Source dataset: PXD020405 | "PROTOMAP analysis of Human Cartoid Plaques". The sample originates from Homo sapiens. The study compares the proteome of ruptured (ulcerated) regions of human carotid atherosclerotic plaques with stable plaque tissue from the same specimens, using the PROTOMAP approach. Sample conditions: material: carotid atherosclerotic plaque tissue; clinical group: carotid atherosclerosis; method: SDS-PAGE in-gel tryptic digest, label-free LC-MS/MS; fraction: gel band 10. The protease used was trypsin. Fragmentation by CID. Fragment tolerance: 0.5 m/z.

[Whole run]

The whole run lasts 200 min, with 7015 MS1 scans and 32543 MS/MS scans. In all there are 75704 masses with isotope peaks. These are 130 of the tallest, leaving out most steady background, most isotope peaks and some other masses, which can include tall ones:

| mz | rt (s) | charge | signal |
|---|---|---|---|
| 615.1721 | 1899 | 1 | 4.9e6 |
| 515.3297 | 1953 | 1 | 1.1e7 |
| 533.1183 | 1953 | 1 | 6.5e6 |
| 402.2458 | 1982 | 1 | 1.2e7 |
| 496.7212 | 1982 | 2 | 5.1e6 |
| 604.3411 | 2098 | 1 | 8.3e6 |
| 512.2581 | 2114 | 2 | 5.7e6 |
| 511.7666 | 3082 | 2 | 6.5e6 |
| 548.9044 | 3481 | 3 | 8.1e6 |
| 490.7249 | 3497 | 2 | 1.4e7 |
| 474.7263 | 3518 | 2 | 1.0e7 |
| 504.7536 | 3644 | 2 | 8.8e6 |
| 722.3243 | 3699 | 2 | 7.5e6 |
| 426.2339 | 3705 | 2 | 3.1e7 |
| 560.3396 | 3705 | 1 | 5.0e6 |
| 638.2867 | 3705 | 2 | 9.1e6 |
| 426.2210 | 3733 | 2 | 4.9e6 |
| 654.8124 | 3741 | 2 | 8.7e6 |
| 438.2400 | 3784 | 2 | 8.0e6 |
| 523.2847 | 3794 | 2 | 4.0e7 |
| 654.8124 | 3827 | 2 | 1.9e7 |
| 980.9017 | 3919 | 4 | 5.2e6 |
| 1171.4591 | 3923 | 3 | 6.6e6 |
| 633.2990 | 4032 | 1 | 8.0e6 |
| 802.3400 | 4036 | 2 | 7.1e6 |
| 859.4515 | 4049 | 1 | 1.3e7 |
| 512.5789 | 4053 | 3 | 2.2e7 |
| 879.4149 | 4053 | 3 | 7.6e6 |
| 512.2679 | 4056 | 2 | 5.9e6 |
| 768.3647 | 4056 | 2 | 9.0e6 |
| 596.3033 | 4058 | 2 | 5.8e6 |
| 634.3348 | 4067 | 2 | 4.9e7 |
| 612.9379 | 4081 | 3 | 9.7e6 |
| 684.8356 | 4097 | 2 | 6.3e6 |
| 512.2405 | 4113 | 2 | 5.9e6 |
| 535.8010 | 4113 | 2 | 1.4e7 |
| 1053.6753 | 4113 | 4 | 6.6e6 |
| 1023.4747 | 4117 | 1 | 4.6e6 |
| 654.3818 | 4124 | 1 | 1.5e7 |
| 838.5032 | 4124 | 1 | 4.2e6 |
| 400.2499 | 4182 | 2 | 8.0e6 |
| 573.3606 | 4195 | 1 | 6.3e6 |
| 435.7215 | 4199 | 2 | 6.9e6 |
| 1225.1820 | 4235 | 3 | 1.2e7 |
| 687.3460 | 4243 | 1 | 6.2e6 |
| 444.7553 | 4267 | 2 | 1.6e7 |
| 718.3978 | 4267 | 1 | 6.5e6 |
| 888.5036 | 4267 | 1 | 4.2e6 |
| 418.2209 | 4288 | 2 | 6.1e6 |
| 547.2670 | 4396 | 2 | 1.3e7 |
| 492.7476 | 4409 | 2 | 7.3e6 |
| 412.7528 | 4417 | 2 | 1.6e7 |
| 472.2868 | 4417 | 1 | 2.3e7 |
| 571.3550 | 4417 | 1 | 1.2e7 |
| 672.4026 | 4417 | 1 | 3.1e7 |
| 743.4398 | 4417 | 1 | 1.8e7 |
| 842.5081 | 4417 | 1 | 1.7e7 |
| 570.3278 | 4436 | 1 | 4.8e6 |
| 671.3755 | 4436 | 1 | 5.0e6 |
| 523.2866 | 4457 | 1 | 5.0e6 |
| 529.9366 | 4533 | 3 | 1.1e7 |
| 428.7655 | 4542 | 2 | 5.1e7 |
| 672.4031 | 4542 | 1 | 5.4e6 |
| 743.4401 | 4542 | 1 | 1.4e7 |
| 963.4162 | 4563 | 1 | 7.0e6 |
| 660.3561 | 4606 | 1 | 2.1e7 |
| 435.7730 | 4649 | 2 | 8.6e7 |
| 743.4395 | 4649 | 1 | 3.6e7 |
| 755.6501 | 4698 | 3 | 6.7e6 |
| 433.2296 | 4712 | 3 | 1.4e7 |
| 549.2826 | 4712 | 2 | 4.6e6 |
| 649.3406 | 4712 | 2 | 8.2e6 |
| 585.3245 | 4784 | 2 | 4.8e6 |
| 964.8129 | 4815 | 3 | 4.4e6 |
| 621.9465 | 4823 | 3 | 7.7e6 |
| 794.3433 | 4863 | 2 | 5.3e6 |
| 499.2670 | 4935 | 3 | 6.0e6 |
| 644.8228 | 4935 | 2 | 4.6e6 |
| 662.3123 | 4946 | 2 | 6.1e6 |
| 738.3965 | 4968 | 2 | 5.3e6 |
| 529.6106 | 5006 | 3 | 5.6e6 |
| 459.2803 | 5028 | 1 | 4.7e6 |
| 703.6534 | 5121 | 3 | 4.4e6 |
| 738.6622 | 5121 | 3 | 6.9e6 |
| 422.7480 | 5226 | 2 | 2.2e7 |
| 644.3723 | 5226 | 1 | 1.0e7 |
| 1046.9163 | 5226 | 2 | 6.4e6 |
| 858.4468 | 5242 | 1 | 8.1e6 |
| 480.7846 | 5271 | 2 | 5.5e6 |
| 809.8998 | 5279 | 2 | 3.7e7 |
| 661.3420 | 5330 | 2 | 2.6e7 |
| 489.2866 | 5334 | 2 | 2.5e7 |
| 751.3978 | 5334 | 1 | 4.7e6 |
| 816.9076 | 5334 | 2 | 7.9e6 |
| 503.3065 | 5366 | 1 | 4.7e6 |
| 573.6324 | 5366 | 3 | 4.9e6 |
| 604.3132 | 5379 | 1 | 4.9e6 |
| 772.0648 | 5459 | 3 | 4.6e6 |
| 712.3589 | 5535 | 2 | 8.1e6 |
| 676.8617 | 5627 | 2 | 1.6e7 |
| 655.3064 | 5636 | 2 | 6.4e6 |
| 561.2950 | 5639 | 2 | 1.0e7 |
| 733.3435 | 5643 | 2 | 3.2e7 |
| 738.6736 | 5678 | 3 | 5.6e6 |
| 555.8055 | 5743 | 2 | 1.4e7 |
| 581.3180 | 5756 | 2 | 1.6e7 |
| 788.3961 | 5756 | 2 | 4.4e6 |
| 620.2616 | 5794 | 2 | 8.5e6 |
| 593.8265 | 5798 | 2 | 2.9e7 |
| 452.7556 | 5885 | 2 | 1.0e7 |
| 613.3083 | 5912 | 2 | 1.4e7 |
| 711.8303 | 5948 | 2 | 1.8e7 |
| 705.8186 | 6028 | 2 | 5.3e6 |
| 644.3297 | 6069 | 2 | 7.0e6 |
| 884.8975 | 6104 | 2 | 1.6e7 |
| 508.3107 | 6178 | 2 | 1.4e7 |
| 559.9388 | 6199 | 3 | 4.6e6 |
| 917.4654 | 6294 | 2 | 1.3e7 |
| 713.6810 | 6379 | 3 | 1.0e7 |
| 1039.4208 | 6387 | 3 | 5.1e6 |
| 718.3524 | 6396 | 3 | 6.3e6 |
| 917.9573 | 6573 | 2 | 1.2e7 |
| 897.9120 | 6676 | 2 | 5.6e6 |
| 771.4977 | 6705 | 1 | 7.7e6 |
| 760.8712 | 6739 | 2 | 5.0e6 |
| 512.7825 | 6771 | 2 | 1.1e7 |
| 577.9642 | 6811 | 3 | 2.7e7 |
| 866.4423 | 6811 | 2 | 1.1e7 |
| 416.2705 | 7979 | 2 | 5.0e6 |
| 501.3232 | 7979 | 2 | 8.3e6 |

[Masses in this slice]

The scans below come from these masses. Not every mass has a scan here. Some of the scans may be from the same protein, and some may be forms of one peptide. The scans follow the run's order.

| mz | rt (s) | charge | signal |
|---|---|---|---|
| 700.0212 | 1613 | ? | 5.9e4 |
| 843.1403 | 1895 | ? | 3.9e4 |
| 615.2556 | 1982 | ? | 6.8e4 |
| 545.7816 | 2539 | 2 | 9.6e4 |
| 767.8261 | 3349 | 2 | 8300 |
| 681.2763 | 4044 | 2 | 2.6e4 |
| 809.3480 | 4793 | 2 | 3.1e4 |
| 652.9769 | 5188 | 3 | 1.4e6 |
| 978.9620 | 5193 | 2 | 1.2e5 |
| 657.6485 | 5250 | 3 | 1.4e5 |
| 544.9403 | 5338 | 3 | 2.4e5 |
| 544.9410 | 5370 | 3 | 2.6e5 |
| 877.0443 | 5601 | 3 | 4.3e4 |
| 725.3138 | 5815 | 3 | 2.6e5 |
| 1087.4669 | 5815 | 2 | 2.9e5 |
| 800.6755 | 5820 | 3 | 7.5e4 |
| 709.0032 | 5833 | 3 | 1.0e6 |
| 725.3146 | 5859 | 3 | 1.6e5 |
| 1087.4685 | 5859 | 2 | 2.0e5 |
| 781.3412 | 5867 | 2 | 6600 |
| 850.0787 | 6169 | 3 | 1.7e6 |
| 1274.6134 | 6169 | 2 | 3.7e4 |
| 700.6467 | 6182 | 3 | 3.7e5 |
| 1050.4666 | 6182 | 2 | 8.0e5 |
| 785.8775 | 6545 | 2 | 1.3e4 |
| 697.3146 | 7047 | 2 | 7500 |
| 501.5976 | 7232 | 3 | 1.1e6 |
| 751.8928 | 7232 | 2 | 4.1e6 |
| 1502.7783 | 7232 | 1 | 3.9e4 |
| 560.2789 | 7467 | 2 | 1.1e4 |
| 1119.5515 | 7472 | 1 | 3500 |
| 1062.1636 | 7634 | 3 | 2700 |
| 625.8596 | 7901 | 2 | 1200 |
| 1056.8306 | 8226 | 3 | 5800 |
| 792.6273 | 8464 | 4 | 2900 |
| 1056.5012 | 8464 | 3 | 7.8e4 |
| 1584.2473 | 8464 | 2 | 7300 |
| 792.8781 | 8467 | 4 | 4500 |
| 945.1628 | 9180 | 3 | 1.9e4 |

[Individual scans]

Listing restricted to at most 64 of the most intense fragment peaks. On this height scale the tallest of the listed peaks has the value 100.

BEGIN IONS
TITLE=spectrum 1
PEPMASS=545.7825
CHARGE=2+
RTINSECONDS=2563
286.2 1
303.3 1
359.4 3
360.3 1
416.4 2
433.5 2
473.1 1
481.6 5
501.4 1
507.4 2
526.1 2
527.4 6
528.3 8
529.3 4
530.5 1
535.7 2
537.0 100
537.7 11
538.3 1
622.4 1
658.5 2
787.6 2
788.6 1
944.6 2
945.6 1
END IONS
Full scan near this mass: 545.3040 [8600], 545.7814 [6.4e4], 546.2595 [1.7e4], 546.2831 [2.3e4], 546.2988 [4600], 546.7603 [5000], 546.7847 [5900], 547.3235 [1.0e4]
Fragment annotation:
y2: 303.3
y3: 416.4
y5: 658.5
y6: 787.6
y7(2+): 481.6
precursor-18(2+): 537.0
Best hit: EC[Propionamide]EEIIRK - 90%

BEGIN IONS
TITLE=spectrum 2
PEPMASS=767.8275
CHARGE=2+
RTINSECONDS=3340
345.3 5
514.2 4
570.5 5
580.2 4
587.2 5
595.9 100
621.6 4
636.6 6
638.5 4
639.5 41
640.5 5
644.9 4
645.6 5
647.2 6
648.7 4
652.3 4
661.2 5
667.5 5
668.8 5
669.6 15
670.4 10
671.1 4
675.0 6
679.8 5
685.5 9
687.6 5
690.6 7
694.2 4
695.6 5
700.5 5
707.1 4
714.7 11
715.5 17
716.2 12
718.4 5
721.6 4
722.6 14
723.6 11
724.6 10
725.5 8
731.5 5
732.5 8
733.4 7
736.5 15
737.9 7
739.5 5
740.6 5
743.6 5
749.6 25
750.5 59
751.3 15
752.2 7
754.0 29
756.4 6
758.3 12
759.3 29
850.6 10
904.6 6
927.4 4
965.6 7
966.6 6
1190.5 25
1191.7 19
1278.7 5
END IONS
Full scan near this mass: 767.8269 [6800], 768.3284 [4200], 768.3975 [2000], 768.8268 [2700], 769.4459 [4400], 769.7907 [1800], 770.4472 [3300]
Fragment annotation:
y5: 722.6
y6: 850.6
y7: 965.6
y9: 1190.5
y9(2+): 595.9
y10(2+): 639.5
b4: 345.3
b6: 570.5
b7: 685.5
y12-18(2+): 715.5
b7-18: 667.5
precursor-18(2+): 759.3
y9 13C: 1191.7
Best hit: SGLSPQDQEEC[Carbamidomethyl]ER - 99%

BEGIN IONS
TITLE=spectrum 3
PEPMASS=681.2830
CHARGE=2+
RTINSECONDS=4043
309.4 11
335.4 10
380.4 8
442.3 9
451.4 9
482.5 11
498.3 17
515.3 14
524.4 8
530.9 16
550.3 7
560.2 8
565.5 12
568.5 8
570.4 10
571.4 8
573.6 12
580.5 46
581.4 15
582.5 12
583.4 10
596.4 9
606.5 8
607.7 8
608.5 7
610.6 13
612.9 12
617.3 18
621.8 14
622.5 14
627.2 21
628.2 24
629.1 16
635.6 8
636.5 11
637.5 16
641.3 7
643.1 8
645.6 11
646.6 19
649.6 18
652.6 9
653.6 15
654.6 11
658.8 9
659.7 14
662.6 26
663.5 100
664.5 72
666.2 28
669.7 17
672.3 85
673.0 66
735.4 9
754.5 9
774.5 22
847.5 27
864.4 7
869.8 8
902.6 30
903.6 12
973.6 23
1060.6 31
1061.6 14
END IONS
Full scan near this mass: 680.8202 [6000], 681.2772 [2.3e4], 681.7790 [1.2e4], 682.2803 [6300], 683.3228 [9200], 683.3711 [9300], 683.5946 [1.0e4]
Fragment annotation:
y2: 335.4
y3: 498.3
y5: 774.5
y6: 902.6
y7: 973.6
y8: 1060.6
y8(2+): 530.9
y9(2+): 580.5
b7: 735.4
b8: 864.4
b5-18: 442.3
b6-18: 570.4
b8-17: 847.5
precursor-18(2+): 672.3
y6 13C: 903.6
y8 13C: 1061.6
Best hit: SDVSAQM[Oxidation]EYC[Carbamidomethyl]R - 90%

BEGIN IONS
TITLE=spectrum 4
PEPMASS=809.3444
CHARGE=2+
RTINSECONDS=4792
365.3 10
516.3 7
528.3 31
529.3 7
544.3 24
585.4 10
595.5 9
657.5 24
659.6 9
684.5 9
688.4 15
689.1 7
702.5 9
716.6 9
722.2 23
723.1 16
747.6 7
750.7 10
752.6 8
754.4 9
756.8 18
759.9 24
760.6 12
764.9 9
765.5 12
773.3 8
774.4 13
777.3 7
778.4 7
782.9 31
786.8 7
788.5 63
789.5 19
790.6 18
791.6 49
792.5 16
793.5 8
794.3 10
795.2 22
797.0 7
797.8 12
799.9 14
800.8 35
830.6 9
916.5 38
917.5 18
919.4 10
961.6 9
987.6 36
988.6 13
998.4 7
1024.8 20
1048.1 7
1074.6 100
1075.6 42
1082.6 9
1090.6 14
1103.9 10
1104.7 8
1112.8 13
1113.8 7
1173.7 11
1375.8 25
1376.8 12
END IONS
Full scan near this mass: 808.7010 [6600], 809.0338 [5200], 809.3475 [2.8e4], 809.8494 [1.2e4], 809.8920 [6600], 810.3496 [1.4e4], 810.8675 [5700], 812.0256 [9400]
Fragment annotation:
y5: 788.5
y6: 916.5
y7: 987.6
y8: 1074.6
y9: 1173.7
y11: 1375.8
y11(2+): 688.4
b5: 544.3
b7: 702.5
b8: 830.6
b7-18: 684.5
a5: 516.3
precursor-18(2+): 800.8
y5 13C: 789.5
y6 13C: 917.5
y7 13C: 988.6
y8 13C: 1075.6
y11 13C: 1376.8
Best hit: LESDVSAQM[Oxidation]E[Methyl]YC[Carbamidomethyl]R - 85%; something unlisted - 15%

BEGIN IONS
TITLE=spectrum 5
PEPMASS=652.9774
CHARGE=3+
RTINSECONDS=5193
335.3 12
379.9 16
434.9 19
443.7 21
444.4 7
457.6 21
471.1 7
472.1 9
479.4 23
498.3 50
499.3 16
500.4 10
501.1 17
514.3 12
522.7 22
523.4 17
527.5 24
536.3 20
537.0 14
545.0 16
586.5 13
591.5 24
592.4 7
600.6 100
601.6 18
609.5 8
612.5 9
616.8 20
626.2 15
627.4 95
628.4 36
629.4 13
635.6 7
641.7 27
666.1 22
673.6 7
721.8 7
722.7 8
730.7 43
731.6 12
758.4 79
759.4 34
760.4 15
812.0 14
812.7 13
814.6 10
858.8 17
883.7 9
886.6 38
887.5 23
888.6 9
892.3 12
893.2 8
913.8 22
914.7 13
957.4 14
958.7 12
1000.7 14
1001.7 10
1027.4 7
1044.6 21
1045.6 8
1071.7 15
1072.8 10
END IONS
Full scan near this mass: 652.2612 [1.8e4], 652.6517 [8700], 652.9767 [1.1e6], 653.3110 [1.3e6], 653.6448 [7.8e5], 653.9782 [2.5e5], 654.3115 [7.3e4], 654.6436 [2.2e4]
Fragment annotation:
y2: 335.3
y3: 498.3
y4: 627.4
y5: 758.4
y6: 886.6
y7: 957.4
y8: 1044.6
y11(2+): 673.6
y14(2+): 858.8
b5: 612.5
b7: 814.6
b8(2+): 457.6
b9: 1000.7
b9(2+): 501.1
b10: 1071.7
b11(2+): 600.6
b12(2+): 666.1
b13(2+): 730.7
b14(2+): 812.0
b15(2+): 892.3
y4-18: 609.5
b8 or y15-18(2+): 913.8
y3 13C: 499.3
y4 13C: 628.4
y5 13C: 759.4
y6 13C: 887.5
b9 13C: 1001.7
y8 13C: 1045.6
b10 13C: 1072.8
Best hit: IQKLESDVSAQMEYC[Carbamidomethyl]R - 99%

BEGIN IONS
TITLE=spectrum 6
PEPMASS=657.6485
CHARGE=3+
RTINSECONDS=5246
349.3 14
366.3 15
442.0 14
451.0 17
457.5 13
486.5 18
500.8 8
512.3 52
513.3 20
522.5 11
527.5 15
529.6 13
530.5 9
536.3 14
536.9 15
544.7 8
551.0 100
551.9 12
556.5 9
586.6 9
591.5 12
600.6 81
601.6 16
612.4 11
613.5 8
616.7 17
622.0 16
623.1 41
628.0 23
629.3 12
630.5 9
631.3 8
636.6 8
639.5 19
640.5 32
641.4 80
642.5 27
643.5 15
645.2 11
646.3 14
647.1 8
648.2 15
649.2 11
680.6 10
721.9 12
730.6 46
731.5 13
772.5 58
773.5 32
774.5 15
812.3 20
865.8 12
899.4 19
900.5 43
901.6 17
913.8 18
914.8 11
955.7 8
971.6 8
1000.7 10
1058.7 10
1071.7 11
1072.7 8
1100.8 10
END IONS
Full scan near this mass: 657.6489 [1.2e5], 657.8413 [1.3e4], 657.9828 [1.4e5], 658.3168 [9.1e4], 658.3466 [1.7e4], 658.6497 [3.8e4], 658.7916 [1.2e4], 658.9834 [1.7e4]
Against scan 5, this peptide measures about 14.01 Da heavier. The peaks in common include that scan's b5, b8(2+), b9, b9(2+), b10, b11(2+), b13(2+) and b14(2+). Moved by the same mass, divided by the ion's charge: scan 5's b15(2+) to 899.4, y2 to 349.3, y3 to 512.3, y4 to 641.4, y5 to 772.5.
Fragment annotation:
y2: 349.3
y3: 512.3
y4: 641.4
y5: 772.5
y6: 900.5
y6(2+): 451.0
y7: 971.6
y7(2+): 486.5
y8: 1058.7
y11(2+): 680.6
y14(2+): 865.8
b5: 612.4
b8: 913.8
b8(2+): 457.5
b9: 1000.7
b9(2+): 500.8
b10: 1071.7
b11(2+): 600.6
b13(2+): 730.6
b14(2+): 812.3
b15(2+): 899.4
y3 13C: 513.3
y4 13C: 642.5
y5 13C: 773.5
y6 13C: 901.6
b8 13C: 914.8
b10 13C: 1072.7
Best hit: IQKLESDVSAQMEYC[Propionamide]R - 90%

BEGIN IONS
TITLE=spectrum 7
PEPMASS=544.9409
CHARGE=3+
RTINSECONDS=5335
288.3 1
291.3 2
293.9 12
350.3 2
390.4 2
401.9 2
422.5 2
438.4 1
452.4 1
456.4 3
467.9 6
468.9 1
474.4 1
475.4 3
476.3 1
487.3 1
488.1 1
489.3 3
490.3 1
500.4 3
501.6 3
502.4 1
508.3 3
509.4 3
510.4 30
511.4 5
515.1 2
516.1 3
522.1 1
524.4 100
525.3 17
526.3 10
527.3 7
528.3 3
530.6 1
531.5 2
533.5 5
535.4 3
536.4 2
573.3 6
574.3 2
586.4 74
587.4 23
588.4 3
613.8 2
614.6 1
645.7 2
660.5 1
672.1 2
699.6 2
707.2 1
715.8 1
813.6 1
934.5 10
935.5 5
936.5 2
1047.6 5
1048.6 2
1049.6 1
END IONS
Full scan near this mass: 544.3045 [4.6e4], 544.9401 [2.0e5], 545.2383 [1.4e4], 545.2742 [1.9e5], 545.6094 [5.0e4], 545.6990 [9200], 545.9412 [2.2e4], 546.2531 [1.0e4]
Fragment annotation:
y4: 390.4
y5: 489.3
y6: 586.4
y6(2+): 293.9
y7(2+): 350.3
b5: 573.3
b8: 934.5
b8(2+): 467.9
b9: 1047.6
b9(2+): 524.4
b12(2+): 672.1
b4-18: 456.4
b5 13C: 574.3
y6 13C: 587.4
b8 13C: 935.5
b9 13C: 1048.6
Best hit: TPC[Propionamide]TVSC[Carbamidomethyl]NIPVVSGK - 70%; something unlisted - 30%

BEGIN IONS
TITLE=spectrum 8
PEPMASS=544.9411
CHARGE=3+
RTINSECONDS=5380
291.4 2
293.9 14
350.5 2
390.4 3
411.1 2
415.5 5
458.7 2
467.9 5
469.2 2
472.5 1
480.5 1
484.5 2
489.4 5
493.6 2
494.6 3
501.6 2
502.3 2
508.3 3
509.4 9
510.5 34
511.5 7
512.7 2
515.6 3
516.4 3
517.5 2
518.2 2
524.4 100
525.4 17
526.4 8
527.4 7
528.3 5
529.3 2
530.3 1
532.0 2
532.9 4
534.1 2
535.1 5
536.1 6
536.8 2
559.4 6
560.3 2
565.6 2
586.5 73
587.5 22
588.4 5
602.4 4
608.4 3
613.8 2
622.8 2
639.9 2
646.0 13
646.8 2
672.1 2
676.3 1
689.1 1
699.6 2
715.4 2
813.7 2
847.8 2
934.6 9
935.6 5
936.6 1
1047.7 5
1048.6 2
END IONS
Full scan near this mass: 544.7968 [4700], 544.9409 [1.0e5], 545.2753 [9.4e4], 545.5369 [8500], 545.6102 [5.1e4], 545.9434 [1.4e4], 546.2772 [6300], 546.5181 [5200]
Fragment annotation:
y3: 291.4
y4: 390.4
y5: 489.4
y6: 586.5
y6(2+): 293.9
y7: 699.6
y9(2+): 494.6
b5: 559.4
b8: 934.6
b8(2+): 467.9
b9: 1047.7
b9(2+): 524.4
b5 13C: 560.3
b8 13C: 935.6
b9 13C: 1048.6
Best hit: TPC[Carbamidomethyl]TVSC[Propionamide]NIPVVSGK - 70%; something unlisted - 30%

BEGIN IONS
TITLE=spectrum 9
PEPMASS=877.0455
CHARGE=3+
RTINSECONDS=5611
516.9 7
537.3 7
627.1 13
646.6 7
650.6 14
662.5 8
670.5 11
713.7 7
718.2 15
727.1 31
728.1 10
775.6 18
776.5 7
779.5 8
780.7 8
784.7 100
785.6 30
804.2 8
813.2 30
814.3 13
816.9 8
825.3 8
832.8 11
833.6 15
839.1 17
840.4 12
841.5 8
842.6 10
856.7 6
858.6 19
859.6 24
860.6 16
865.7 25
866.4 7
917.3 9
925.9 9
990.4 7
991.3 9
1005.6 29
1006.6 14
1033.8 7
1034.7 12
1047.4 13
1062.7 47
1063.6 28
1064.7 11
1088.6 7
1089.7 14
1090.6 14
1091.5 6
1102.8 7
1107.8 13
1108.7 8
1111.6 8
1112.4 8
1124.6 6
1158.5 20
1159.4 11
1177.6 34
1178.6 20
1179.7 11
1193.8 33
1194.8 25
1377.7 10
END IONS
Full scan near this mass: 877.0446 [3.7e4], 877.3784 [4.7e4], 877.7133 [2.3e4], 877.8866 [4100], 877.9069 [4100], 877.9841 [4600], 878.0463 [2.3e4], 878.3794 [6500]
Fragment annotation:
y5: 650.6
y6: 779.5
y8: 1005.6
y9: 1062.7
y10: 1177.6
y12: 1377.7
y19(2+): 1107.8
y20(2+): 1158.5
y21(2+): 1193.8
y22(3+): 839.1
b9(2+): 516.9
b10: 1089.7
b11(2+): 627.1
b12(2+): 670.5
b13(2+): 727.1
b14(2+): 784.7
b15(2+): 813.2
b19(2+): 1047.4
b20(2+): 1111.6
b13-18(2+): 718.2
b14-18(2+): 775.6
b15-18(2+): 804.2
b20-18(2+): 1102.8
y16(2+) or b17(2+): 925.9
y8 13C: 1006.6
y9 13C: 1063.6
y10 13C: 1178.6
Best hit: DKATFGC[Carbamidomethyl]HDGYSLDGPEEIEC[Carbamidomethyl]TK - 99%

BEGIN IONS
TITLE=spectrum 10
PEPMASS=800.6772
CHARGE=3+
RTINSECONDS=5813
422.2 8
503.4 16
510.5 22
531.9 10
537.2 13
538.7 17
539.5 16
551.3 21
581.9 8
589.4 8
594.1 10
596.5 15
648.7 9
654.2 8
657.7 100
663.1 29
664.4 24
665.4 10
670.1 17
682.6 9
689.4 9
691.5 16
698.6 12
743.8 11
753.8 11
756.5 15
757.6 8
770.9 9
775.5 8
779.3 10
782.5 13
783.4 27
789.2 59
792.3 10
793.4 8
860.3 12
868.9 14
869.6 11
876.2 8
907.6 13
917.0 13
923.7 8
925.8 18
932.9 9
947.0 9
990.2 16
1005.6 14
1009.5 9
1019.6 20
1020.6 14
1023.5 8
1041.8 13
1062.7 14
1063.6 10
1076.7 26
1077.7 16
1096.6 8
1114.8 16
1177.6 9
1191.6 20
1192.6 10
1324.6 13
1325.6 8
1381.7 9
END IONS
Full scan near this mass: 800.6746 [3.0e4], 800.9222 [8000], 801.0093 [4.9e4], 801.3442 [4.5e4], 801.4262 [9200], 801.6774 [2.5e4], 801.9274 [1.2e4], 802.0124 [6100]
Compared with scan 9, this peptide measures about 229.10 Da lighter. Shared peaks include scan 9's y6, y8, y9 and y10. Moved by the same mass, divided by the ion's charge: scan 9's b10 to 860.3 (b8 here), b14(2+) to 670.1 (b12(2+) here), b15(2+) to 698.6 (b13(2+) here), b19(2+) to 932.9 (b17(2+) here).
Fragment annotation:
y4: 537.2
y6: 779.3
y8: 1005.6
y9: 1062.7
y9(2+): 531.9
y10: 1177.6
y10(2+): 589.4
y13(2+): 770.9
y16(2+): 925.8
y19(2+): 1114.8
b5: 551.3
b8: 860.3
b9: 1023.5
b12(2+): 670.1
b13(2+): 698.6
b16(2+): 876.2
b17(2+): 932.9
b17-18(2+): 923.7
y8(2+) or b9-18(2+): 503.4
y12(2+) or b13-18(2+): 689.4
y9 13C: 1063.6
Best hit: ATFGC[Propionamide]HDGYSLDGPEEIEC[Carbamidomethyl]TK - 70%; something unlisted - 30%

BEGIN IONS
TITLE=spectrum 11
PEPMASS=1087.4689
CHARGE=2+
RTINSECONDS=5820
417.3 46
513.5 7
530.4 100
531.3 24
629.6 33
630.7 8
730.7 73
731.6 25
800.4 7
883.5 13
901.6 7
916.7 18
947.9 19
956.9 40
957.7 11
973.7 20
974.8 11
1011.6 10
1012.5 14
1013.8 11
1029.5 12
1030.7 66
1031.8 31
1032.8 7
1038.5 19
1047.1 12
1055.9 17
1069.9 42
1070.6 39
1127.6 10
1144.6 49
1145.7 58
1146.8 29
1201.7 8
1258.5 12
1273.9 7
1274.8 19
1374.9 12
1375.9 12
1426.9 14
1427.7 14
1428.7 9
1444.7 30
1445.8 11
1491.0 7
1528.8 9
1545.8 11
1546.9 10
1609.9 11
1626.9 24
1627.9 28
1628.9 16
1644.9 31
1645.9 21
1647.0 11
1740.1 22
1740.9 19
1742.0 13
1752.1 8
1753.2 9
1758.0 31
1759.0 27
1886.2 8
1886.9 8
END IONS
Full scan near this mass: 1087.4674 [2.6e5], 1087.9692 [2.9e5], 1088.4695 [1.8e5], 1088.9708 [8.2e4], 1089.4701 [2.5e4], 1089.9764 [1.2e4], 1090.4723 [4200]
Fragment annotation:
y3: 417.3
y4: 530.4
y5: 629.6
y6: 730.7
y7: 916.7
y8: 973.7
y9: 1030.7
y10: 1145.7
y11: 1274.8
y12: 1375.9
y15: 1752.1
y16(2+): 956.9
b8: 1029.5
b9: 1144.6
b10: 1201.7
b11: 1258.5
b12: 1444.7
b13: 1545.8
b14: 1644.9
b15: 1758.0
y4-17: 513.5
b7-17: 883.5
b8-18: 1011.6
b8-17: 1012.5
b9-17: 1127.6
b13-17: 1528.8
y4 13C: 531.3
y5 13C: 630.7
y6 13C: 731.6
y8 13C: 974.8
y9 13C: 1031.8
y10 13C: 1146.8
b12 13C: 1445.8
b13 13C: 1546.9
b14 13C: 1645.9
y15 13C: 1753.2
b15 13C: 1759.0
Best hit: VYC[Carbamidomethyl]DM[Oxidation]NTEN[Deamidated]GGWTVIQNR - 95%

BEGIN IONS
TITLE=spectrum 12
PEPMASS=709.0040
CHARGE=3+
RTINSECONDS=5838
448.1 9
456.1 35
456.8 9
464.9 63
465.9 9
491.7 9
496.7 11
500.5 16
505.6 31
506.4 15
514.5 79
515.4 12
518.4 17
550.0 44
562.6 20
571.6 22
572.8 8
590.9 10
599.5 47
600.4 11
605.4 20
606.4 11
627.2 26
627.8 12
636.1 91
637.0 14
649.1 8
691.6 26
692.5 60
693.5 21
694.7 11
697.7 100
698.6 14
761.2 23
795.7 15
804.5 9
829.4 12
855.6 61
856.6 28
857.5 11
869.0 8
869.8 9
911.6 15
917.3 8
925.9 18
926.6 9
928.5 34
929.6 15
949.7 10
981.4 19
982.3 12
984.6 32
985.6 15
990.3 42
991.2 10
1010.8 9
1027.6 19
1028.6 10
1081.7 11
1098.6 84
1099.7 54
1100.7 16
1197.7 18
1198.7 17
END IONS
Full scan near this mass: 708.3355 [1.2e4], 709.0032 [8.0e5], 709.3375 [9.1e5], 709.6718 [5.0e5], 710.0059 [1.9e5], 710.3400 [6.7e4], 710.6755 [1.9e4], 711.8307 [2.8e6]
Fragment annotation:
y4: 518.4
y5: 605.4
y6: 692.5
y7: 855.6
y8: 984.6
y9: 1098.6
y9(2+): 550.0
y10: 1197.7
y10(2+): 599.5
y11(2+): 649.1
y16(2+): 949.7
b7: 829.4
b8: 928.5
b8(2+): 464.9
b9: 1027.6
b9(2+): 514.5
b10(2+): 571.6
b11(2+): 636.1
b13(2+): 761.2
b14(2+): 804.5
b15(2+): 869.0
b17(2+): 990.3
b9-18(2+): 505.6
y6 13C: 693.5
y7 13C: 856.6
b8 13C: 929.6
y8 13C: 985.6
b9 13C: 1028.6
y9 13C: 1099.7
Best hit: QVKDN[Deamidated]ENVVNEYSSELEK - 50%; QVKDNEN[Deamidated]VVNEYSSELEK - 35%; Q[Deamidated]VKDNENVVNEYSSELEK - 10%

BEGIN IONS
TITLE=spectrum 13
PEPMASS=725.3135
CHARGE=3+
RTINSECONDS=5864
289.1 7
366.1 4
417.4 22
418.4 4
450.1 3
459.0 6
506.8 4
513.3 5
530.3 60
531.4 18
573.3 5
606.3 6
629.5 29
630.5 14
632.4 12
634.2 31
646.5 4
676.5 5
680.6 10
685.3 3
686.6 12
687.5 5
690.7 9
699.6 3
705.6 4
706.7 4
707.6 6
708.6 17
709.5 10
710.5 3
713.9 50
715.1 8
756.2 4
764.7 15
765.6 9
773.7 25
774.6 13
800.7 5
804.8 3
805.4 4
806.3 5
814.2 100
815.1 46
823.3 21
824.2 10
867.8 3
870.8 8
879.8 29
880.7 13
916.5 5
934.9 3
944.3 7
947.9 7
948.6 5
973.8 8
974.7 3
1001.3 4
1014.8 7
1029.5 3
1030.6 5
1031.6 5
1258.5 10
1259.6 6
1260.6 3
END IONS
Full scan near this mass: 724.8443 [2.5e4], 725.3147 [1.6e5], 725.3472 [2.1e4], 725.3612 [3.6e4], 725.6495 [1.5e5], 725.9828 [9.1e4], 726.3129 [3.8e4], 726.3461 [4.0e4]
Same neutral mass as scan 11, at another charge. Recurring here: scan 11's b8, b11, y3, y4, y5, y7, y8 and y9.
Fragment annotation:
y2: 289.1
y3: 417.4
y4: 530.3
y5: 629.5
y7: 916.5
y7(2+): 459.0
y8: 973.8
y9: 1030.6
b5: 685.3
b8: 1029.5
b11: 1258.5
b13(2+): 773.7
b14(2+): 823.3
b15(2+): 879.8
y4-17: 513.3
b12-18(2+): 713.9
b13-18(2+): 764.7
b14-18(2+): 814.2
b15-18(2+) or b15-17(2+): 870.8
y3 13C: 418.4
y4 13C: 531.4
y5 13C: 630.5
y8 13C: 974.7
b11 13C: 1259.6
Best hit: VYC[Carbamidomethyl]DM[Oxidation]NTEN[Deamidated]GGWTVIQNR - 90%; VYC[Carbamidomethyl]DM[Oxidation]N[Deamidated]TENGGWTVIQNR - 5%

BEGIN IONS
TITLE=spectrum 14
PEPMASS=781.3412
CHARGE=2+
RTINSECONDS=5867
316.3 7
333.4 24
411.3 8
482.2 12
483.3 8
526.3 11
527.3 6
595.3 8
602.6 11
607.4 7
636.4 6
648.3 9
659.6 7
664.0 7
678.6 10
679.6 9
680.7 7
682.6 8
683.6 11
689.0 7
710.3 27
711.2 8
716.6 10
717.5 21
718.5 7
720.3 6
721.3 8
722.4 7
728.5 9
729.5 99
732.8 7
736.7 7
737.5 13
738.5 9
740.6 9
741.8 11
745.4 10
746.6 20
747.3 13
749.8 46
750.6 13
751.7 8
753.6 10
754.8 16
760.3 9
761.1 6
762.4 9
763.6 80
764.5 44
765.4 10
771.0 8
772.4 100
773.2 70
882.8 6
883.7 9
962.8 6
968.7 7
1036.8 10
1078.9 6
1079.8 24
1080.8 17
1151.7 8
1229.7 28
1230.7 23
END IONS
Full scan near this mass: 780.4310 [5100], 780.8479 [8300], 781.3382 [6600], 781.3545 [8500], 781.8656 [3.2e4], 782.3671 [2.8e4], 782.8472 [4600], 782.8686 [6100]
Fragment annotation: no ion series assigned
Best hit: unassigned

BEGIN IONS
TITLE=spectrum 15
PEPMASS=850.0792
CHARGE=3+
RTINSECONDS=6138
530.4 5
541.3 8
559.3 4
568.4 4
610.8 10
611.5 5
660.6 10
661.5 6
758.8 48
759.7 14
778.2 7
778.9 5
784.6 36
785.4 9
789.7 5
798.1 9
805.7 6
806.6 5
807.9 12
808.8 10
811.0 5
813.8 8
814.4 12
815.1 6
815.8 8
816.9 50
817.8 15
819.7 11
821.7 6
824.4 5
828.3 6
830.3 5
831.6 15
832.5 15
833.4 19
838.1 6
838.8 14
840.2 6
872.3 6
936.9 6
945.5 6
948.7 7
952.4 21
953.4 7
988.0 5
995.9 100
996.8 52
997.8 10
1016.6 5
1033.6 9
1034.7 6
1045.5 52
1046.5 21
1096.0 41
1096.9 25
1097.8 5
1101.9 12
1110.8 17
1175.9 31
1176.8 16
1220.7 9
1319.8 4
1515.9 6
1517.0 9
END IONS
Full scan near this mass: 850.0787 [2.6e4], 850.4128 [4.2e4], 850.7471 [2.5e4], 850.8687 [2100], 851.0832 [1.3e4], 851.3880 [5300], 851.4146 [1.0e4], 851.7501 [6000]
Fragment annotation:
y4: 530.4
y10: 1220.7
y10(2+): 610.8
y11: 1319.8
y11(2+): 660.6
y13: 1515.9
y13(2+): 758.8
y14(2+): 815.1
y16(2+): 952.4
y17(2+): 995.9
y18(2+): 1045.5
y19(2+): 1096.0
y20(2+): 1175.9
y21(3+): 816.9
b5: 559.3
b9: 1033.6
b17(2+): 945.5
b5-18: 541.3
b9 13C: 1034.7
Best hit: TPC[Carbamidomethyl]TVSC[Carbamidomethyl]NIPVVSGKEC[Carbamidomethyl]EEIIR - 99%

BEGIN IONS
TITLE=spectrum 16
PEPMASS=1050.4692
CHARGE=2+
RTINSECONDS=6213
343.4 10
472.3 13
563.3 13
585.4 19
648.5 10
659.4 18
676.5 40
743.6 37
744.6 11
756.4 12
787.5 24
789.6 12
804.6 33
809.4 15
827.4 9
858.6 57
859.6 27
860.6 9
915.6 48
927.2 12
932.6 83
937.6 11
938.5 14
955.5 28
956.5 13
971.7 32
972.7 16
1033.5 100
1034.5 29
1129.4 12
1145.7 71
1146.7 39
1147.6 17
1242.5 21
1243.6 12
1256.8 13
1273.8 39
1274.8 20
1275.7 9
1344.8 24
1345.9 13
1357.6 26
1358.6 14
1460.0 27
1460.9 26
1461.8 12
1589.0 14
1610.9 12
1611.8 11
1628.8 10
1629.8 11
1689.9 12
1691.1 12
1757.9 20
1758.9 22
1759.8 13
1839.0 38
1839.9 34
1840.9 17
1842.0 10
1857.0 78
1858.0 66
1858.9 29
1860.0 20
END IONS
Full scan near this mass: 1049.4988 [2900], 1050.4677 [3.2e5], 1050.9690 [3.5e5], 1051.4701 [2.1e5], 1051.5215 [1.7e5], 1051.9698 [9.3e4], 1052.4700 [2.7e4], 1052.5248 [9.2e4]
Fragment annotation:
y3: 343.4
y4: 472.3
y5: 585.4
y7: 743.6
y8: 858.6
y9: 971.7
y10: 1145.7
y11: 1273.8
y12: 1344.8
y13: 1460.0
y14: 1589.0
y15: 1689.9
y16(2+): 927.2
b6: 756.4
b7: 827.4
b8: 955.5
b9: 1129.4
b10: 1242.5
b11: 1357.6
b14: 1628.8
b15: 1757.9
b16: 1857.0
y11-17: 1256.8
b7-18: 809.4
b8-18: 937.6
b8-17: 938.5
y7 13C: 744.6
y8 13C: 859.6
b8 13C: 956.5
y9 13C: 972.7
y10 13C: 1146.7
b10 13C: 1243.6
y11 13C: 1274.8
y12 13C: 1345.9
b11 13C: 1358.6
y13 13C: 1460.9
b14 13C: 1629.8
y15 13C: 1691.1
b15 13C: 1758.9
b16 13C: 1858.0
Best hit: C[Carbamidomethyl]SYTEDAQC[Propionamide]IDGTIEVPK - 90%

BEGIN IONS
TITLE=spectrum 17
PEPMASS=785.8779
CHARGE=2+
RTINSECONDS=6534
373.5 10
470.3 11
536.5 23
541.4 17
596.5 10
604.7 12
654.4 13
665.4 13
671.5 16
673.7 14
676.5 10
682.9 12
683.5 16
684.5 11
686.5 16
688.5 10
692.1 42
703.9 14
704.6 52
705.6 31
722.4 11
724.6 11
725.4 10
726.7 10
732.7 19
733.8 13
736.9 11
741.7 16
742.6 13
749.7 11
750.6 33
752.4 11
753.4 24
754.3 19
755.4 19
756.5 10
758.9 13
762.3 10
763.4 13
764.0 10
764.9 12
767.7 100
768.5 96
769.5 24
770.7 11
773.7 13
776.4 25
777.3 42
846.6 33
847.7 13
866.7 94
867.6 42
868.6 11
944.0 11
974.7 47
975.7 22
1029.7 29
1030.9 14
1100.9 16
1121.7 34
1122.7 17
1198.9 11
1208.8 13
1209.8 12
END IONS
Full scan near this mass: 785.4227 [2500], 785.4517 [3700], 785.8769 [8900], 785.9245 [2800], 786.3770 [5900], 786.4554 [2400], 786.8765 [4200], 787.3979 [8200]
Fragment annotation:
y3: 373.5
y4: 536.5
y5: 683.5
y6: 846.6
y7: 974.7
y8: 1121.7
y9: 1208.8
y11(2+): 692.1
precursor-18(2+): 777.3
y6 13C: 847.7
y7 13C: 975.7
y8 13C: 1122.7
y9 13C: 1209.8
Best hit: TSSSSFQYM[Oxidation]YLLK - 99%

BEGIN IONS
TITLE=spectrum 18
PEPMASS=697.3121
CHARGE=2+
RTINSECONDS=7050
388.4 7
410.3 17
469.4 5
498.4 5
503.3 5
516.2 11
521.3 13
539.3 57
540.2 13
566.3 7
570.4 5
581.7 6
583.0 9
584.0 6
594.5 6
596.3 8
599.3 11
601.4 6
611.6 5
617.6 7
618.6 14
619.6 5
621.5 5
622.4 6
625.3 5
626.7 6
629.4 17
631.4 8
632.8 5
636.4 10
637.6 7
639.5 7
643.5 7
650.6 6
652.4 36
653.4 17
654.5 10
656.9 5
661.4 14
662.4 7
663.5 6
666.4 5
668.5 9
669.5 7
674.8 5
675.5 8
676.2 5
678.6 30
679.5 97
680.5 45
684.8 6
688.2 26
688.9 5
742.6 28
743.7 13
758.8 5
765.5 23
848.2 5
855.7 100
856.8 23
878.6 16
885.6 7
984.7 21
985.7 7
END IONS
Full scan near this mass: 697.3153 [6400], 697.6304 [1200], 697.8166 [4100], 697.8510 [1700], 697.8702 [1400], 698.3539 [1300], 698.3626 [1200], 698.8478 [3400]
Fragment annotation:
y3: 410.3
y4: 539.3
y5: 652.4
y6: 765.5
y7: 878.6
b5: 516.2
b6: 629.4
b7: 742.6
b8: 855.7
b9: 984.7
y4-18: 521.3
b5-18: 498.4
y4 13C: 540.2
y5 13C: 653.4
b7 13C: 743.7
b8 13C: 856.8
b9 13C: 985.7
Best hit: MGPTELLIEM[Oxidation]ED - 60%; something unlisted - 40%

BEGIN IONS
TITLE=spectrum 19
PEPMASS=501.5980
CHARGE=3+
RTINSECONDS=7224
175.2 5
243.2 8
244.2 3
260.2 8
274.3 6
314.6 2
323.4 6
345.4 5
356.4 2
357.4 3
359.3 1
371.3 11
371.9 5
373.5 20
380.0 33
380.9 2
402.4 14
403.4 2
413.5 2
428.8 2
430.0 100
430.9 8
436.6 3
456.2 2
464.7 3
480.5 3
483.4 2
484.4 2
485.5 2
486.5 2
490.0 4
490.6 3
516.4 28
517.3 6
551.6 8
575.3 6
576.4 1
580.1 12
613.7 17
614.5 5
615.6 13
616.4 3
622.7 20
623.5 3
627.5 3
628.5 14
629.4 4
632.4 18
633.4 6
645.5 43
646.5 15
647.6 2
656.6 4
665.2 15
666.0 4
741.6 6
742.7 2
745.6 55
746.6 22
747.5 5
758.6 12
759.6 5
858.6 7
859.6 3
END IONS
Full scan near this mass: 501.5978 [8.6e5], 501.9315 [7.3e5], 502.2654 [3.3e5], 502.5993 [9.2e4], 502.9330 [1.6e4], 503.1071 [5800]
Fragment annotation:
y1: 175.2
y2: 274.3
y3: 345.4
y4: 402.4
y5: 516.4
y6: 645.5
y7: 758.6
y7(2+): 380.0
y8(2+): 436.6
y12(2+): 622.7
b2: 260.2
b3: 357.4
b5: 575.3
b6: 632.4
b7: 745.6
b7(2+): 373.5
b8: 858.6
b8(2+): 430.0
b10(2+): 551.6
b11(2+): 580.1
b12(2+): 615.6
b13(2+): 665.2
y6-18: 627.5
y6-17: 628.5
y12-18(2+): 613.7
y4 13C: 403.4
y5 13C: 517.3
b5 13C: 576.4
y6-17 13C: 629.4
b6 13C: 633.4
y6 13C: 646.5
b7 13C: 746.6
y7 13C: 759.6
b8 13C: 859.6
Best hit: VC[Carbamidomethyl]PFAGILENGAVR - 99%

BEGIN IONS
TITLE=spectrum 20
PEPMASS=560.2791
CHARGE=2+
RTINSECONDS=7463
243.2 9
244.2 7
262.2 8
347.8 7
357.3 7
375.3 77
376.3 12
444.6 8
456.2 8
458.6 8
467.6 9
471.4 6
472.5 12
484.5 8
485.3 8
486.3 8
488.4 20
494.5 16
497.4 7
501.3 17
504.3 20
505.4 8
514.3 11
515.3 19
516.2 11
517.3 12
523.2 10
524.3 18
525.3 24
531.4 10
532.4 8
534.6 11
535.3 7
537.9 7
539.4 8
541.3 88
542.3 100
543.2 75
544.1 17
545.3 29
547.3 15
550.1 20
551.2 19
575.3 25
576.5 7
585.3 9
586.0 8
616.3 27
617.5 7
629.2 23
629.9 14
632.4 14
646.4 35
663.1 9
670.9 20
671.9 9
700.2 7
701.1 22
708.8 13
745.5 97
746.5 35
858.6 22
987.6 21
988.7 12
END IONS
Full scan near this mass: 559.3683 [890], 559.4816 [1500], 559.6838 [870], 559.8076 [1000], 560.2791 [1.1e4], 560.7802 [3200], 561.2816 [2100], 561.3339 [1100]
Compared with scan 19, this peptide measures about 383.23 Da lighter. The peaks in common include scan 19's b5, b6, b7 and b8. Moved by the same mass: scan 19's y6 to 262.2 (y2 here), y7 to 375.3 (y3 here).
Fragment annotation:
y2: 262.2
y3: 375.3
y4: 488.4
y5: 545.3
y6: 616.3
b4: 504.3
b5: 575.3
b6: 632.4
b7: 745.5
b8: 858.6
b9: 987.6
y4-17: 471.4
a5: 547.3
y3 13C: 376.3
b4 13C: 505.4
b5 13C: 576.5
y6 13C: 617.5
b7 13C: 746.5
b9 13C: 988.7
Best hit: VC[Carbamidomethyl]PFAGILEN - 99%

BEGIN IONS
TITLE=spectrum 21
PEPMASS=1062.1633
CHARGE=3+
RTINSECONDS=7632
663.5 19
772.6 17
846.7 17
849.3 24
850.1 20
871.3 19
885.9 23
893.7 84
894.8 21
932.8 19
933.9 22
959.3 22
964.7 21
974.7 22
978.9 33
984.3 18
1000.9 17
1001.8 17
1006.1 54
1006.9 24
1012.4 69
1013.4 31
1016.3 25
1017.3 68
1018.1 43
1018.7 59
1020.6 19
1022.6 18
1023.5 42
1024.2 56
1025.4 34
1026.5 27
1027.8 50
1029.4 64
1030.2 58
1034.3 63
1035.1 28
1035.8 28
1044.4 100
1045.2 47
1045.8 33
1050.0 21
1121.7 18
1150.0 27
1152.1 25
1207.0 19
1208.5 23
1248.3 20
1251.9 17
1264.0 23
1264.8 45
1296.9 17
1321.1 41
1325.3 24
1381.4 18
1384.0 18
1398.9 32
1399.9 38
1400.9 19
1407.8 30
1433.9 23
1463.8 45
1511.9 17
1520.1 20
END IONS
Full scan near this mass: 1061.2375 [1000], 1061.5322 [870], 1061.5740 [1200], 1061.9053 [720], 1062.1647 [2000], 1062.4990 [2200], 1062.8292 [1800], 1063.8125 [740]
Fragment annotation:
y6: 846.7
y7: 974.7
y8: 1121.7
y9: 1208.5
y15(2+): 893.7
y17(2+): 978.9
y20(2+): 1150.0
y21(2+): 1207.0
y22(2+): 1264.0
y23(2+): 1321.1
b23(2+): 1251.9
b24(2+): 1325.3
b27(2+): 1520.1
b9-17: 984.3
b20-18(2+): 1023.5
Best hit: NSVDELNNN[Deamidated]VEAVSQTSSSSFQYM[Oxidation]YLLK - 25%; NSVDELNNNVEAVSQ[Deamidated]TSSSSFQYM[Oxidation]YLLK - 20%; NSVDELNN[Deamidated]NVEAVSQTSSSSFQYM[Oxidation]YLLK - 15%; NSVDELN[Deamidated]NNVEAVSQTSSSSFQYM[Oxidation]YLLK - 5%; something unlisted - 35%

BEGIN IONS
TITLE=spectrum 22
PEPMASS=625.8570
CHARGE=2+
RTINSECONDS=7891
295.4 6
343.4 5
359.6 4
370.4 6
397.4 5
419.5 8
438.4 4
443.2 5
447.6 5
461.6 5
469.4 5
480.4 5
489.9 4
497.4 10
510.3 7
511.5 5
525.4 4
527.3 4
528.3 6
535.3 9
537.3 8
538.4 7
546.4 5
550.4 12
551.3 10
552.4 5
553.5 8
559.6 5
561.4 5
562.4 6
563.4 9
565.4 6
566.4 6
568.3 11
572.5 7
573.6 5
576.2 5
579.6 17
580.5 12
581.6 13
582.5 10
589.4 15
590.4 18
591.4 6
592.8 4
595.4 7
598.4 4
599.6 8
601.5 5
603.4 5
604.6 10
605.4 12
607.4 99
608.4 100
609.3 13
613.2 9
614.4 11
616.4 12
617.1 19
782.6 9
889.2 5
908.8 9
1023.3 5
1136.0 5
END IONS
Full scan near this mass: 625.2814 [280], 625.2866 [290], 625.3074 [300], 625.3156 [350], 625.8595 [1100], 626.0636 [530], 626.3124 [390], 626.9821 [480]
Fragment annotation: no ion series assigned
Best hit: no confident match

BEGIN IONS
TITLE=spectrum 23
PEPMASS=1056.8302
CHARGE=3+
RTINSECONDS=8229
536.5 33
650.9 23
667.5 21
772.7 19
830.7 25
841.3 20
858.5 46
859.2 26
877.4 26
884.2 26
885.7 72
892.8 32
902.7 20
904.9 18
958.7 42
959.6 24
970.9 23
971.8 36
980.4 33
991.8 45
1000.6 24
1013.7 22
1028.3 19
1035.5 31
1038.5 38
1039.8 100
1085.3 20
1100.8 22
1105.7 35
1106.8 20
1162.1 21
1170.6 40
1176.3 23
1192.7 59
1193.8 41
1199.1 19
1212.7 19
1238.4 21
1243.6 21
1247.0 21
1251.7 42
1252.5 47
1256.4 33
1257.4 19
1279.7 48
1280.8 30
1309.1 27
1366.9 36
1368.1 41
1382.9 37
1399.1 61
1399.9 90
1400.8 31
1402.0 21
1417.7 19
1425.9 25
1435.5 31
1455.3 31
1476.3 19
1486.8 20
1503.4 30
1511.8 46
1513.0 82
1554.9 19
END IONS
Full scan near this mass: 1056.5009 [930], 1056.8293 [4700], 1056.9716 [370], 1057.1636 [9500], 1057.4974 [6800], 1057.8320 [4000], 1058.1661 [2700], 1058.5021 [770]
Fragment annotation:
y4: 536.5
y5: 667.5
y6: 830.7
y7: 958.7
y8: 1105.7
y9: 1192.7
y10: 1279.7
y11: 1366.9
y13: 1554.9
y15(2+): 885.7
y17(2+): 970.9
y21(2+): 1199.1
y22(2+): 1256.4
b10: 1100.8
b13: 1399.9
b14: 1486.8
b16(2+): 858.5
b23(2+): 1251.7
b26(2+): 1455.3
b27(2+): 1511.8
y25-18(2+): 1425.9
b11-17: 1212.7
y7 13C: 959.6
y8 13C: 1106.8
y9 13C: 1193.8
y10 13C: 1280.8
b13 13C: 1400.8
Best hit: NSVDELNN[Deamidated]NVEAVSQTSSSSFQYMYLLK - 25%; NSVDELNNNVEAVSQ[Deamidated]TSSSSFQYMYLLK - 20%; NSVDELNNN[Deamidated]VEAVSQTSSSSFQYMYLLK - 20%; NSVDELN[Deamidated]NNVEAVSQTSSSSFQYMYLLK - 5%; something unlisted - 30%

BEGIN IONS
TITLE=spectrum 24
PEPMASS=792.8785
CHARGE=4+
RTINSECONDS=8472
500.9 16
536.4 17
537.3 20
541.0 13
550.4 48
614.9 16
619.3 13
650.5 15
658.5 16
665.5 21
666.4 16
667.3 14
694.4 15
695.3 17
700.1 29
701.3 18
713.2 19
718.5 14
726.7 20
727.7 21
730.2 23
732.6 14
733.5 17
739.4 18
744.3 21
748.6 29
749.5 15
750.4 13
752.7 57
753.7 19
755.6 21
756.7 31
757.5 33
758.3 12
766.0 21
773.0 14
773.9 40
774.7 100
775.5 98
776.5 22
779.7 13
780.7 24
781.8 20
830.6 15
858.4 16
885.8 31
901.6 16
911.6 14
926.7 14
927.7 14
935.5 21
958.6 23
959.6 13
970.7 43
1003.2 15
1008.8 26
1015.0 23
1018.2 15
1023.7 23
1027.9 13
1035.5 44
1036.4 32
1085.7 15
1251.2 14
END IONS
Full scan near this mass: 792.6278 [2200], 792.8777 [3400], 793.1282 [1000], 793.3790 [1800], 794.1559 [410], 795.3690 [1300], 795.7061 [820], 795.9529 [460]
Fragment annotation:
y4: 536.4
y6: 830.6
y7: 958.6
y15(2+): 885.8
y17(2+): 970.7
b10(2+): 550.4
b17(2+): 901.6
b23(2+): 1251.2
b16(2+) or a8: 858.4
y7 13C: 959.6
Best hit: NSVDELNNNVEAVSQTSSSSFQYMYLLK as its M+1 isotope - 65%; NSVDELNNNVEAVSQ[Deamidated]TSSSSFQYMYLLK - 10%; NSVDELNNNVEAVSQTSSSSFQ[Deamidated]YMYLLK - 10%; something unlisted - 15%

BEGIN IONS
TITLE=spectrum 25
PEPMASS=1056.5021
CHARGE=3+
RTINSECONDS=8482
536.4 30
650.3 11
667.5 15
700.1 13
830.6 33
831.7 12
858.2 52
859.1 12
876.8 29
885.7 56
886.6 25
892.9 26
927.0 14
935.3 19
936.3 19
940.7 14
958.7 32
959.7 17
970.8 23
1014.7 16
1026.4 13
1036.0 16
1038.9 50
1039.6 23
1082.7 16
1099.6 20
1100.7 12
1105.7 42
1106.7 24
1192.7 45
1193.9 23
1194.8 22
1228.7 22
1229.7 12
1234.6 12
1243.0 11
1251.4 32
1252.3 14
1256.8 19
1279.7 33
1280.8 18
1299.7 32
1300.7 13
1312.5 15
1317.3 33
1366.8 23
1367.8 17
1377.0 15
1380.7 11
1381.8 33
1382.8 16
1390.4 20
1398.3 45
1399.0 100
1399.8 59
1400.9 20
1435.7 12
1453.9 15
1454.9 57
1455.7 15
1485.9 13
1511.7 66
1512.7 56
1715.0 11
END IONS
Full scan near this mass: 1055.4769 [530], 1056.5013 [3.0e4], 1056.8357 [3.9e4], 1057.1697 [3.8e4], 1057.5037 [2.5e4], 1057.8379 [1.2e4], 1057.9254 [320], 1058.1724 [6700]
Fragment annotation:
y4: 536.4
y5: 667.5
y6: 830.6
y7: 958.7
y8: 1105.7
y9: 1192.7
y10: 1279.7
y11: 1366.8
y12: 1453.9
y15(2+): 885.7
y16(2+): 935.3
y17(2+): 970.8
y23(2+): 1312.5
y24(2+): 1377.0
b10: 1099.6
b11: 1228.7
b12: 1299.7
b14: 1485.9
b16: 1715.0
b16(2+): 858.2
b23(2+): 1251.4
b25(2+): 1398.3
b26(2+): 1454.9
y7-18: 940.7
y12-18: 1435.7
b13-18: 1380.7
y6 13C: 831.7
y7 13C: 959.7
b10 13C: 1100.7
y8 13C: 1106.7
y9 13C: 1193.9
b11 13C: 1229.7
y10 13C: 1280.8
b12 13C: 1300.7
y11 13C: 1367.8
Best hit: NSVDELNNNVEAVSQTSSSSFQYMYLLK - 99%

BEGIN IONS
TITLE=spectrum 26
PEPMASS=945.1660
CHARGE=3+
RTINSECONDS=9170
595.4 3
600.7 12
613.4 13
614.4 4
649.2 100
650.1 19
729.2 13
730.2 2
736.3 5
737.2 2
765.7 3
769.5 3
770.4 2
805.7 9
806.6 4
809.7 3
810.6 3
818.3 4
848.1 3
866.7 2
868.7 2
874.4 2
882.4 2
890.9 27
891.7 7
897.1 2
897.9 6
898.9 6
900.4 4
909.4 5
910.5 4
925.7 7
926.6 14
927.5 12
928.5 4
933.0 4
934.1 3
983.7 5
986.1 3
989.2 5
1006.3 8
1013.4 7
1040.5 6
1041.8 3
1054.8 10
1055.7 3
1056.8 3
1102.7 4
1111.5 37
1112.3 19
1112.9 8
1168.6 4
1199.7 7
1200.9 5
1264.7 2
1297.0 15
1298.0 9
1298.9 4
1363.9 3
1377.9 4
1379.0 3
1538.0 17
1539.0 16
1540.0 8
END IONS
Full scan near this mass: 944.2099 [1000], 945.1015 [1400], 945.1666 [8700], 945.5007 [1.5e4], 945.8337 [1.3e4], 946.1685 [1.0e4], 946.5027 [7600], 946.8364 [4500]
Fragment annotation:
y7: 805.7
y11: 1199.7
y11(2+): 600.7
y12: 1297.0
y12(2+): 649.2
y13(2+): 729.2
y16(2+): 890.9
y18(2+): 1013.4
y20(2+): 1111.5
b5: 613.4
b8: 983.7
b12: 1377.9
b13: 1538.0
b13(2+): 769.5
b14(2+): 818.3
b15(2+): 866.7
b18-18(2+): 1006.3
b9 or b19-18(2+): 1054.8
b5 13C: 614.4
y7 13C: 806.6
y11 13C: 1200.9
y12 13C: 1298.0
b12 13C: 1379.0
b13 13C: 1539.0
Best hit: WSPELPVC[Propionamide]APIIC[Carbamidomethyl]PPPSIPTFATLR - 40%; something unlisted - 60%

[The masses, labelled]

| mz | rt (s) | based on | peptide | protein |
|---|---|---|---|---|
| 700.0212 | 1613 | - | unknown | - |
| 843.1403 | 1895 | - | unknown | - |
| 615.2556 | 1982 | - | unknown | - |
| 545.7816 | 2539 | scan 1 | EC[Propionamide]EEIIRK | FGB |
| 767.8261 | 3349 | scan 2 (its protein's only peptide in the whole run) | SGLSPQDQEEC[Carbamidomethyl]ER | GAL3ST4 (rests on one peptide) |
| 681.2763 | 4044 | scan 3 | SDVSAQM[Oxidation]EYC[Carbamidomethyl]R | FGB |
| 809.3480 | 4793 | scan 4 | LESDVSAQM[Oxidation]E[Methyl]YC[Carbamidomethyl]R | FGB |
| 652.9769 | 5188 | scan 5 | IQKLESDVSAQMEYC[Carbamidomethyl]R | FGB |
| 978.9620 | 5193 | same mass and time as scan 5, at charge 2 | IQKLESDVSAQMEYC[Carbamidomethyl]R | FGB |
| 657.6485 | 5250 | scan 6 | IQKLESDVSAQMEYC[Propionamide]R | FGB |
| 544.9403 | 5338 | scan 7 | TPC[Propionamide]TVSC[Carbamidomethyl]NIPVVSGK (uncertain) | FGB, if the peptide is right |
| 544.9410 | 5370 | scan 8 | TPC[Carbamidomethyl]TVSC[Propionamide]NIPVVSGK (uncertain) | FGB, if the peptide is right |
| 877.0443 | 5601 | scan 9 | DKATFGC[Carbamidomethyl]HDGYSLDGPEEIEC[Carbamidomethyl]TK | APOH |
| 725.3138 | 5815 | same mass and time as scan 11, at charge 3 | VYC[Carbamidomethyl]DM[Oxidation]NTEN[Deamidated]GGWTVIQNR | FGB |
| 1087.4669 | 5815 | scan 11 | VYC[Carbamidomethyl]DM[Oxidation]NTEN[Deamidated]GGWTVIQNR | FGB |
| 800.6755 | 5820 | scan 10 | ATFGC[Propionamide]HDGYSLDGPEEIEC[Carbamidomethyl]TK (uncertain) | APOH, if the peptide is right |
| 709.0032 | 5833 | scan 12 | QVKDN[Deamidated]ENVVNEYSSELEK (site uncertain) | FGB |
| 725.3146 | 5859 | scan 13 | VYC[Carbamidomethyl]DM[Oxidation]NTEN[Deamidated]GGWTVIQNR (site uncertain) | FGB |
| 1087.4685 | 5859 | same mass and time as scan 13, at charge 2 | VYC[Carbamidomethyl]DM[Oxidation]NTEN[Deamidated]GGWTVIQNR (site uncertain) | FGB |
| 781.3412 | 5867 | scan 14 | unknown | - |
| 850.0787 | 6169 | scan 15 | TPC[Carbamidomethyl]TVSC[Carbamidomethyl]NIPVVSGKEC[Carbamidomethyl]EEIIR | FGB |
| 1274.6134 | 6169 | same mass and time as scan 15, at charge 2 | TPC[Carbamidomethyl]TVSC[Carbamidomethyl]NIPVVSGKEC[Carbamidomethyl]EEIIR | FGB |
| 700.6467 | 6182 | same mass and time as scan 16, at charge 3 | C[Carbamidomethyl]SYTEDAQC[Propionamide]IDGTIEVPK | APOH |
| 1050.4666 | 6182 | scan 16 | C[Carbamidomethyl]SYTEDAQC[Propionamide]IDGTIEVPK | APOH |
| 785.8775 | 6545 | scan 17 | TSSSSFQYM[Oxidation]YLLK | FGB |
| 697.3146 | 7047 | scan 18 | MGPTELLIEM[Oxidation]ED (uncertain) | FGB, if the peptide is right |
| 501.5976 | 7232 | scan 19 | VC[Carbamidomethyl]PFAGILENGAVR | APOH |
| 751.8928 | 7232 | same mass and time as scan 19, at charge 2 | VC[Carbamidomethyl]PFAGILENGAVR | APOH |
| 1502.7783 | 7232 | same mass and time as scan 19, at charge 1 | VC[Carbamidomethyl]PFAGILENGAVR | APOH |
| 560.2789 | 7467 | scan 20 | VC[Carbamidomethyl]PFAGILEN | APOH |
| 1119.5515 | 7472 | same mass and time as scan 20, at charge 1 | VC[Carbamidomethyl]PFAGILEN | APOH |
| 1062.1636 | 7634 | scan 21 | NSVDELNNN[Deamidated]VEAVSQTSSSSFQYM[Oxidation]YLLK (only a guess) | FGB, if the peptide is right |
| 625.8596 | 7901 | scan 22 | unknown | - |
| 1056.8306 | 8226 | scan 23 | NSVDELNN[Deamidated]NVEAVSQTSSSSFQYMYLLK (only a guess) | FGB, if the peptide is right |
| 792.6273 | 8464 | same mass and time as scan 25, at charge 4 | NSVDELNNNVEAVSQTSSSSFQYMYLLK | FGB |
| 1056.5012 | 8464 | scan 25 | NSVDELNNNVEAVSQTSSSSFQYMYLLK | FGB |
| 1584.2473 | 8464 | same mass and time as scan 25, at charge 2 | NSVDELNNNVEAVSQTSSSSFQYMYLLK | FGB |
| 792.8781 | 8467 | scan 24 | NSVDELNNNVEAVSQTSSSSFQYMYLLK as its M+1 isotope (modification uncertain) | FGB |
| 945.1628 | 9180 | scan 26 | WSPELPVC[Propionamide]APIIC[Carbamidomethyl]PPPSIPTFATLR (only a guess) | APOH, if the peptide is right |

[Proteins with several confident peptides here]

- Scans 1, 3, 4, 5, 6, 11, 12, 13, 15, 17, 24 and 25: 9 peptides of Fibrinogen beta chain (FGB, P02675). These scans cover residues 125-152, 161-178, 209-247 and 268-285 of its 491 residues. Scans 7, 8, 18, 21 and 23 may belong here too.
- Scans 9, 16, 19 and 20: 4 peptides of Beta-2-glycoprotein 1 (APOH, P02749). These scans cover residues 83-96, 228-250 and 307-324 of its 345 residues. Scans 10 and 26 may belong here too.